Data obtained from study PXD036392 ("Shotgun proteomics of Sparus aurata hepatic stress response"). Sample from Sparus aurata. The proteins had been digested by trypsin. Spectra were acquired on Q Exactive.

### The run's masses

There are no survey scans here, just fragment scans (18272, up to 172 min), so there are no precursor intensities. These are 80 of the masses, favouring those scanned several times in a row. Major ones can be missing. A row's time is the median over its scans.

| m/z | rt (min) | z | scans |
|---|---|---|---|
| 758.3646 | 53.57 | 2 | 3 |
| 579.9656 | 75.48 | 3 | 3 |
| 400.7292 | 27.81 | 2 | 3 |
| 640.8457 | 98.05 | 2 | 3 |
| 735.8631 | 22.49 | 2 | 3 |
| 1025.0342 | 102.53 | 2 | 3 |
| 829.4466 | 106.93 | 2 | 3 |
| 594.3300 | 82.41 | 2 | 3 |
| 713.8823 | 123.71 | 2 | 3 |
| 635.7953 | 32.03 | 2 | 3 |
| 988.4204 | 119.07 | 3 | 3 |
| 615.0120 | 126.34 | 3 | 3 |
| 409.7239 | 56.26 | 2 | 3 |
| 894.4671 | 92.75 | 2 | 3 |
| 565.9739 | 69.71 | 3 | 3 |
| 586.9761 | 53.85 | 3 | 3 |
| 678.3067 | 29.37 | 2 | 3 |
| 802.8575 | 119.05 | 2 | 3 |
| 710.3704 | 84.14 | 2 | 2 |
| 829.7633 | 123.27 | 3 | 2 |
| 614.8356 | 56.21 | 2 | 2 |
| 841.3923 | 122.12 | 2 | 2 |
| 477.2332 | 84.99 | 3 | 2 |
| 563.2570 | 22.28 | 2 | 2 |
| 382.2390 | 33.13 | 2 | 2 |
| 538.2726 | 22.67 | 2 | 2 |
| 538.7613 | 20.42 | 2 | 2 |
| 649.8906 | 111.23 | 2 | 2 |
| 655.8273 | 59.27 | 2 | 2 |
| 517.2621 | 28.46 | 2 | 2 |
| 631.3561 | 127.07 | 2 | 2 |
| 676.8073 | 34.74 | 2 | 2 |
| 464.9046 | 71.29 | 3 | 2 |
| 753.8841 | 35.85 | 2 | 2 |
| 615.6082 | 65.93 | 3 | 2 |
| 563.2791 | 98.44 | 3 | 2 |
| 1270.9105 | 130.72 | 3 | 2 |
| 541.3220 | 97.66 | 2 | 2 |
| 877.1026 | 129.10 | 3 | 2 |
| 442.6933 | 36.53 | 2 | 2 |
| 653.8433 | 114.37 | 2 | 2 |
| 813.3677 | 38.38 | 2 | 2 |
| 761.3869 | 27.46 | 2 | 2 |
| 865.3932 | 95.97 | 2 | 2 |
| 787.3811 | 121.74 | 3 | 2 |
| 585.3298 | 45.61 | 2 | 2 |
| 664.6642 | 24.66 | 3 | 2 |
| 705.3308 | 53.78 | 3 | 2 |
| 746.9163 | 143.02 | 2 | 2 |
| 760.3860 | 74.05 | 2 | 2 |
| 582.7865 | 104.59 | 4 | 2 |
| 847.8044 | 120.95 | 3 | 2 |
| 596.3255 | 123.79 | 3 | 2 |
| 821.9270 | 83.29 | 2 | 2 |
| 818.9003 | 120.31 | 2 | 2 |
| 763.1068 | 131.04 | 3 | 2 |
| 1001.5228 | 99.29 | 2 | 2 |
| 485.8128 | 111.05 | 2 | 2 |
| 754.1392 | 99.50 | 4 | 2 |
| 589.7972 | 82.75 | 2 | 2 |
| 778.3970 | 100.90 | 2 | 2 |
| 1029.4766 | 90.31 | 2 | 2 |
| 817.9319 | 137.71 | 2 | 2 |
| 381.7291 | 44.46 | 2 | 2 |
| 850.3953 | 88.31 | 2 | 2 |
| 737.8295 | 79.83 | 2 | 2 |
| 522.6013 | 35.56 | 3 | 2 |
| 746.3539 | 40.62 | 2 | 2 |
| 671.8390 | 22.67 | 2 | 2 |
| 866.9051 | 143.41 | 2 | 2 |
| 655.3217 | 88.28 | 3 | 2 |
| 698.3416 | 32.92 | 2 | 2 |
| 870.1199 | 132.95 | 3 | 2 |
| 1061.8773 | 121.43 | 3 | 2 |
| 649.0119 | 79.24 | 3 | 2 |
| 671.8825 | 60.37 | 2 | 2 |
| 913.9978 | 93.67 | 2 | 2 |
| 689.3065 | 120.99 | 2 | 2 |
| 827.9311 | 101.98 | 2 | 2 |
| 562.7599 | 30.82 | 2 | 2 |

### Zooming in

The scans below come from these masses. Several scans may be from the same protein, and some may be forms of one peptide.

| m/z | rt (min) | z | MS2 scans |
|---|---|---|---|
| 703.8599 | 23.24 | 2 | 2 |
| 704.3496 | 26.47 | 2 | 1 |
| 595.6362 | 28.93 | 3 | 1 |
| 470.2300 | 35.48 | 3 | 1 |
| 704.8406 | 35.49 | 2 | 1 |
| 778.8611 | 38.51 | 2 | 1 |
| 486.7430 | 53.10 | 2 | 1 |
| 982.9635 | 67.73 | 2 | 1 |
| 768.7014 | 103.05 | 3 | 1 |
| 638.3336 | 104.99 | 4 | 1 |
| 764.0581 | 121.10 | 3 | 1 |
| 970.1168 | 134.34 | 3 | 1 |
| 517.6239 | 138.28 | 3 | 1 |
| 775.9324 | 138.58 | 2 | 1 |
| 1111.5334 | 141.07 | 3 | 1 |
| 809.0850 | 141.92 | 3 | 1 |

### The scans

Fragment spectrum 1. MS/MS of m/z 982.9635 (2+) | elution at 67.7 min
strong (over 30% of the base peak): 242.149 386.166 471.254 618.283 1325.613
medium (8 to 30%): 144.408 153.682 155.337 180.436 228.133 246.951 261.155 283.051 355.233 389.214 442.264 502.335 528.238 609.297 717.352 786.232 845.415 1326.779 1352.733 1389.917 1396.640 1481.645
Fragment matches:
242.149,b2+
261.155,y3+
355.233,b3+
618.283,y6+
717.352,y7+
845.415,y8+
1481.645,y14+
Potential peptides:
- IQIEDDGSYVQVNQDGGK - 90%
From: Nuclear prelamin A recognition factor-like protein (CIAO3, A0A671YFW0)

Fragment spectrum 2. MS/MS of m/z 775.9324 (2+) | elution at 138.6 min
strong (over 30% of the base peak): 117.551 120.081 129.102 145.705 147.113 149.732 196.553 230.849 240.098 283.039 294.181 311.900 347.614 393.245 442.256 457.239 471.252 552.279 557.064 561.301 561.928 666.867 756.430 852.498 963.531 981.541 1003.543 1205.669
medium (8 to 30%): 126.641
Fragment matches:
120.081,Imm-F
129.102,y1-H2O+
147.113,y1+
294.181,y2+
393.245,y3+
457.239,b4+
471.252,internal TQQL
666.867,y12-H2O++
852.498,y8+
963.531,y9-H2O+
981.541,y9+
1205.669,y11-NH3+
Potential peptides:
- VTQQLEGAFALVFK - 90%
From: glutamine--fructose-6-phosphate transaminase (isomerizing) (GFPT1, A0A671UJ77)

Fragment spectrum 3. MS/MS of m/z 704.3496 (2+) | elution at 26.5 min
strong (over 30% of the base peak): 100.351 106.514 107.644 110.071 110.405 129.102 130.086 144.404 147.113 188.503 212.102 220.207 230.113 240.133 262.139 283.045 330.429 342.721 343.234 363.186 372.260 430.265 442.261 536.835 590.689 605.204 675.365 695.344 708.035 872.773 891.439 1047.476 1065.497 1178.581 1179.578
Fragment matches:
129.102,y1-H2O+
130.086,y1-NH3+
147.113,y1+
212.102,b2-H2O+
230.113,b2+
343.234,y3+
430.265,y4+
675.365,y7+
695.344,prec-H2O++
891.439,y9+
1065.497,y11+
1178.581,y12+
1179.578,y12+ 13C
Potential peptides:
- QTLSSTN[Deamidated]SASSPVK - 98%
From: La ribonucleoprotein 1B (larp1b, A0A671XEP1)

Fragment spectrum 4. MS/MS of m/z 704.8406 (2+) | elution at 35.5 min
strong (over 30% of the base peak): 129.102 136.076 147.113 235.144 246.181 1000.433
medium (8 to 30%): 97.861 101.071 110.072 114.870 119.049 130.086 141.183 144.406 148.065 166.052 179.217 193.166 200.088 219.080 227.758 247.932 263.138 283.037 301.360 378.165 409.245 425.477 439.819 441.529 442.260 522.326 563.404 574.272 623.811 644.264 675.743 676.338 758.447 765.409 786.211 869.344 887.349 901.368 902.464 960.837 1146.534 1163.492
Fragment matches:
101.071,Imm-Q
110.072,Imm-H
129.102,y1-H2O+
130.086,y1-NH3+
136.076,Imm-Y
147.113,y1+
235.144,a2+
246.181,y2+
263.138,b2+
378.165,b3+
409.245,y3+
522.326,y4+
644.264,b5+
765.409,y6+
869.344,b7-H2O+
887.349,b7+
902.464,y7+
1000.433,b8+
1146.534,y9+
1163.492,b9+
Potential peptides:
- YVDEHQDLYVK - 99%
From: Cytosolic non-specific dipeptidase (CNDP2, A0A671W6L7)

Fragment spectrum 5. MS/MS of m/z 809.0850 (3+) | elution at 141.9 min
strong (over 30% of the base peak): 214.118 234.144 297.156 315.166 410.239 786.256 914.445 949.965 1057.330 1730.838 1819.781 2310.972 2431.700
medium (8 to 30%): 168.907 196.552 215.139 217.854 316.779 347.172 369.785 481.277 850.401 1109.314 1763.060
Fragment matches:
214.118,b2+
215.139,internal TI
234.144,y2+
297.156,b3-H2O+
315.166,b3+
410.239,b4-H2O+
914.445,y17++
949.965,y18++
1730.838,y16+
Potential peptides:
- VNTIVAPPGGFFTNAEIEQALSK plus a sodium ion in place of a proton (+21.982 Da), site not determined - 40%
From: Alanine--glyoxylate aminotransferase (AGXT, A0A671VS72), if the peptide is right

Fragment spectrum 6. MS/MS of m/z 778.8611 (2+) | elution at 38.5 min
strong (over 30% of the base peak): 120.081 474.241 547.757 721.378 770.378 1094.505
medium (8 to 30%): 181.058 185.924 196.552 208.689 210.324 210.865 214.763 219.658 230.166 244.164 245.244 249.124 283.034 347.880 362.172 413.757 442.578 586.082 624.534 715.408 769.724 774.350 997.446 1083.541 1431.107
Fragment matches:
120.081,Imm-F
362.172,b3+
547.757,y11++
997.446,y10+
1094.505,y11+
Potential peptides:
- VDFTPSTSTSTSGNR - 60%
From: Coagulation factor IX (f9b, A0A671VI56), if the peptide is right

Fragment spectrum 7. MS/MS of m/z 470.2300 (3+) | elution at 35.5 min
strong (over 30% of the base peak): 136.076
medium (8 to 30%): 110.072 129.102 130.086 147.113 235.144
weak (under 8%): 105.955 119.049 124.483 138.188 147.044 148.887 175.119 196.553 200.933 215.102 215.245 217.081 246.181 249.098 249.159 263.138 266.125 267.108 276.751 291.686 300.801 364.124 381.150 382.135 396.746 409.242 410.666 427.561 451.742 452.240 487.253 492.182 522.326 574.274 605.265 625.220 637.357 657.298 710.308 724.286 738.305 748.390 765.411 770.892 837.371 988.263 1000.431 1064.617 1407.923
Same neutral mass as scan 4, at another charge and at about the same time. Recurring here: scan 4's b2+, b8+, y1+, y2+, y3+, y4+ and y6+.
Fragment matches:
110.072,Imm-H
129.102,y1-H2O+
130.086,y1-NH3+
136.076,Imm-Y
147.113,y1+
215.102,internal VD
235.144,a2+
246.181,y2+
249.098,internal EH-H2O
263.138,b2+
266.125,internal HQ
267.108,internal EH
364.124,internal DEH-H2O
381.150,internal HQD
382.135,internal DEH
409.242,y3+
451.742,y7++
522.326,y4+
637.357,y5+
748.390,y6-NH3+
765.411,y6+
1000.431,b8+
Potential peptides:
- YVDEHQDLYVK - 99%
From: Cytosolic non-specific dipeptidase (CNDP2, A0A671W6L7)

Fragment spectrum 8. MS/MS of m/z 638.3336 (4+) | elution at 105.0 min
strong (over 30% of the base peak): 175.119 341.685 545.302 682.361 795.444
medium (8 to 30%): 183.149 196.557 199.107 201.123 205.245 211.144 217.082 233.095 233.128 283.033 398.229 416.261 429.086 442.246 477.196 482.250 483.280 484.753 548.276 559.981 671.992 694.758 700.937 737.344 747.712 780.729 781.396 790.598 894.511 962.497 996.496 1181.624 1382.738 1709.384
Fragment matches:
175.119,y1+
183.149,a2+
199.107,internal PT
211.144,b2+
217.082,internal TD
233.095,internal TM
341.685,y5++
398.229,y6++
416.261,y3+
477.196,internal PYTD
483.280,y8++
545.302,y4+
682.361,y5+
780.729,y20+++
795.444,y6+
894.511,y7+
996.496,b9+
1181.624,y10+
Potential peptides:
- LPTMADRPNLPYTDAVIHEIQR - 90%
From: Cytochrome P450, family 2, subfamily N, polypeptide 13 (LOC115592003, A0A671VYZ4)

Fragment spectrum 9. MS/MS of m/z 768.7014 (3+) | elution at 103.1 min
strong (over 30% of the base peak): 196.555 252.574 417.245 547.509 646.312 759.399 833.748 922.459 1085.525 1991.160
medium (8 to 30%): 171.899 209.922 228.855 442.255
Fragment matches:
417.245,y3+
646.312,y5+
759.399,y6+
922.459,y7+
1085.525,y8+
Potential peptides:
- AREYQLNDSAAYYLNDLER - 90%
From: Guanine nucleotide-binding protein G(i) subunit alpha-2 (GNAI2, A0A671VXJ6)

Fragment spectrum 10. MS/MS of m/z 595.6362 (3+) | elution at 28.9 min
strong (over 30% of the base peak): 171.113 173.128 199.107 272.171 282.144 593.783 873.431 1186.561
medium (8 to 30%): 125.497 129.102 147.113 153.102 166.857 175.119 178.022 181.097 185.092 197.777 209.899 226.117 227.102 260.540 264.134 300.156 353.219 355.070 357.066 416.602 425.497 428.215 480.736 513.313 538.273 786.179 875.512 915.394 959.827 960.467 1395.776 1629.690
Fragment matches:
171.113,internal PT-CO
173.128,a2+
175.119,y1+
181.097,internal PT-H2O
185.092,internal SP
199.107,internal PT
227.102,internal PE
272.171,y2+
282.144,internal PTT-H2O
300.156,internal PTT
428.215,y7-H2O++
480.736,y8++
538.273,y4+
593.783,y10++
873.431,y7+
960.467,y8+
1186.561,y10+
Potential peptides:
- SLPTTVPESPHTHEPR - 90%
From: La ribonucleoprotein 1B (larp1b, A0A671XEP1)

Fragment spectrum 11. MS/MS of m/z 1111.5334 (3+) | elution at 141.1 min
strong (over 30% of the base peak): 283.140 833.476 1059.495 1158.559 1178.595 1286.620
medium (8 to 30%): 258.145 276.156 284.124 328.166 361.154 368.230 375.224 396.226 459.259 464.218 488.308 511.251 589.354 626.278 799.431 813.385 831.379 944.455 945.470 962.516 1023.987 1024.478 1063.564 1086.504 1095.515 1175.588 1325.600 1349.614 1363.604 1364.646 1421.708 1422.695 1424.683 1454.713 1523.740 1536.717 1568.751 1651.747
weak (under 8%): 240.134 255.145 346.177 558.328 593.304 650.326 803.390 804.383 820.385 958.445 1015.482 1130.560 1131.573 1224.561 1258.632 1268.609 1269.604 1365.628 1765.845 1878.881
Fragment matches:
258.145,y2-H2O+
276.156,y2+
283.140,internal PAN
328.166,internal PFT-H2O
346.177,internal PFT
361.154,b3+
375.224,y3+
396.226,internal VQPA
459.259,internal PFTL
488.308,y4+
511.251,internal PANID
558.328,internal PFTLV
589.354,y5+
626.278,internal PANIDD
803.390,a7+
831.379,b7+
833.476,y7+
962.516,y8+
1015.482,y18-NH3++
1023.987,y18++
1059.495,b9+
1063.564,y9+
1130.560,a10+
1158.559,b10+
1178.595,y10+
1258.632,a11+
1268.609,b11-H2O+
1269.604,b11-NH3+
1286.620,b11+
1363.604,b24-H2O++
1454.713,b13+
1536.717,y13+
1568.751,b14+
1651.747,y14+
1878.881,y16+
Potential peptides:
- TVC[Carbamidomethyl]IYGHLDVQPANIDDGWDTEPFTLVEK - 99%
From: Cytosolic non-specific dipeptidase (CNDP2, A0A671W6L7)

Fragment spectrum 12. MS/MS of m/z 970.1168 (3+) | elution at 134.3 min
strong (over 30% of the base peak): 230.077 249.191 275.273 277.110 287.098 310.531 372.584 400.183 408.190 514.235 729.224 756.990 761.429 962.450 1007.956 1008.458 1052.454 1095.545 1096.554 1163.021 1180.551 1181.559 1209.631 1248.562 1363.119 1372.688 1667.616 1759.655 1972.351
Fragment matches:
287.098,internal NDG
400.183,internal INDG
408.190,y3+
1007.956,y16++
1008.458,y16++ 13C
1052.454,y9+
1163.021,y18++
1180.551,y10+
1181.559,y10+ 13C
Potential peptides:
- AINDGLFYYEQDLWKGEETVEC[Carbamidomethyl]TK - 60%
From: La ribonucleoprotein 1B (larp1b, A0A671XEP1), if the peptide is right

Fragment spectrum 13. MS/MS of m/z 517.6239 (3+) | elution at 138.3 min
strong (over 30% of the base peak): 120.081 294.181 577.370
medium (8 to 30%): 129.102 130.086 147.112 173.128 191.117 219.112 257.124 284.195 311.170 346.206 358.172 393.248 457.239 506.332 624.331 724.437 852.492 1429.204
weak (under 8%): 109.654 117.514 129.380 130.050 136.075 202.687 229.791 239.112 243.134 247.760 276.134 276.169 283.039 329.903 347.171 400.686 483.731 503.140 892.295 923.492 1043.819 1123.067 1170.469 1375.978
Same neutral mass as scan 2, in a different charge state and at about the same time. Shared peaks include that scan's b4+, y1+, y2+, y3+ and y8+.
Fragment matches:
120.081,Imm-F
129.102,y1-H2O+
130.086,y1-NH3+
147.112,y1+
173.128,a2+
191.117,internal AF-CO
219.112,internal AF
243.134,internal LE
257.124,internal QQ
276.134,internal GAF
276.169,y2-H2O+
284.195,internal ALV
294.181,y2+
311.170,b3-H2O+
347.171,internal GAFA
358.172,internal TQQ
393.248,y3+
457.239,b4+
506.332,y4+
577.370,y5+
724.437,y6+
852.492,y8+
Potential peptides:
- VTQQLEGAFALVFK - 99%
From: glutamine--fructose-6-phosphate transaminase (isomerizing) (GFPT1, A0A671UJ77)

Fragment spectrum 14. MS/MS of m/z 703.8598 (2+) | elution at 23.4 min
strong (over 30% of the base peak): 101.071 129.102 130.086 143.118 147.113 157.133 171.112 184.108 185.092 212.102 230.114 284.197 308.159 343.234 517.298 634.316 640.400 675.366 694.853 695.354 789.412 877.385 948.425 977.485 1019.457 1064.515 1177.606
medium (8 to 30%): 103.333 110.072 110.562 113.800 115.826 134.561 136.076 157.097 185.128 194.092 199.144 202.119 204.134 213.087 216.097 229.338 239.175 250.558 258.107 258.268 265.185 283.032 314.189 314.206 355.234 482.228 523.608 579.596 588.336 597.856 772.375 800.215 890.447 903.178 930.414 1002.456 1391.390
Against scan 3, this peptide measures about 0.98 Da lighter. Recurring here: that scan's b2+, y1+, y3+ and y7+. Shifted by that mass: that scan's y11+ to 1064.515, y12+ to 1177.606.
Fragment matches:
101.071,a1+
129.102,y1-H2O+
130.086,y1-NH3+
147.113,y1+
202.119,a2+
212.102,b2-H2O+
213.087,b2-NH3+
230.114,b2+
343.234,y3+
517.298,y5+
588.336,y6+
675.366,y7+
694.853,prec-H2O++
695.354,prec-H2O++ 13C
789.412,y8+
977.485,y10+
1064.515,y11+
1177.606,y12+
Potential peptides:
- QTLSSTNSASSPVK - 99%
From: La ribonucleoprotein 1B (larp1b, A0A671XEP1)

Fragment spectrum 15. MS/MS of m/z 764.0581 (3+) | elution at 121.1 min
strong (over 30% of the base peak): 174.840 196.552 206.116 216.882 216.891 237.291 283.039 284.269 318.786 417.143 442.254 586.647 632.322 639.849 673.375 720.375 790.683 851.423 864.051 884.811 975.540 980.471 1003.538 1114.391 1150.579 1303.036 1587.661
Fragment matches:
720.375,b12++
851.423,y9+
975.540,a8+
980.471,y10+
1003.538,b8+
1150.579,y12+
Potential peptides:
- WRYPSLSLHGIEGAFAETGAK - 60%
From: Cytosolic non-specific dipeptidase (CNDP2, A0A671W6L7), if the peptide is right

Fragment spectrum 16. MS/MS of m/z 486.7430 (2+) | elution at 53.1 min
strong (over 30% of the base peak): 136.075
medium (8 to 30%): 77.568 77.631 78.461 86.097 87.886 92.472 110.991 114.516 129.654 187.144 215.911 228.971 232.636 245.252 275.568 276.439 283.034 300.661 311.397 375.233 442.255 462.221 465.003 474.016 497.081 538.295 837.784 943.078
Fragment matches:
86.097,Imm-L/I
136.075,Imm-Y
375.233,y3+
538.295,y4+
Potential peptides:
- YGDVYSLR - 90%
From: Cytochrome P450, family 2, subfamily P, polypeptide 6 (LOC115591593, A0A671V956)

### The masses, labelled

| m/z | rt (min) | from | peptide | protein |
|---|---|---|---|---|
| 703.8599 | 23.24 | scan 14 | QTLSSTNSASSPVK | larp1b |
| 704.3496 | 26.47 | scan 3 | QTLSSTN[Deamidated]SASSPVK | larp1b |
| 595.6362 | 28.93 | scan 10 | SLPTTVPESPHTHEPR | larp1b |
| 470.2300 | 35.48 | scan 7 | YVDEHQDLYVK | CNDP2 |
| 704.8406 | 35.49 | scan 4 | YVDEHQDLYVK | CNDP2 |
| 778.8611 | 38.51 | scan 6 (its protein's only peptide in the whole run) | VDFTPSTSTSTSGNR (uncertain) | f9b, if the peptide is right (rests on one peptide) |
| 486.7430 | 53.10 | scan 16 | YGDVYSLR | Cytochrome P450, family 2, subfamily P, polypeptide 6 (A0A671V956) |
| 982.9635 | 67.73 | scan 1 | IQIEDDGSYVQVNQDGGK | CIAO3 |
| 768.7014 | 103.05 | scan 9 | AREYQLNDSAAYYLNDLER | GNAI2 |
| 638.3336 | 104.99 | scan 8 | LPTMADRPNLPYTDAVIHEIQR | Cytochrome P450, family 2, subfamily N, polypeptide 13 (A0A671VYZ4) |
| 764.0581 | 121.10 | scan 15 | WRYPSLSLHGIEGAFAETGAK (uncertain) | CNDP2, if the peptide is right |
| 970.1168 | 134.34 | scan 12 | AINDGLFYYEQDLWKGEETVEC[Carbamidomethyl]TK (uncertain) | larp1b, if the peptide is right |
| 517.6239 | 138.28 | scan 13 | VTQQLEGAFALVFK | GFPT1 |
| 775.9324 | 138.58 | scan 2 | VTQQLEGAFALVFK | GFPT1 |
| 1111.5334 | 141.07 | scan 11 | TVC[Carbamidomethyl]IYGHLDVQPANIDDGWDTEPFTLVEK | CNDP2 |
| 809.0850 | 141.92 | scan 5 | VNTIVAPPGGFFTNAEIEQALSK + a sodium ion in place of a proton (+21.982 Da) (site open) (only a guess) | AGXT, if the peptide is right |

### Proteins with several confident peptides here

- Scans 3, 10 and 14: 2 peptides of La ribonucleoprotein 1B (larp1b, A0A671XEP1). These scans cover residues 492-505 and 756-771 of its 1107 residues. Scan 12 may belong here too.
- Scans 4, 7 and 11: 2 peptides of Cytosolic non-specific dipeptidase (CNDP2, A0A671W6L7). These scans cover residues 10-20 and 93-121 of its 474 residues. Scan 15 may belong here too.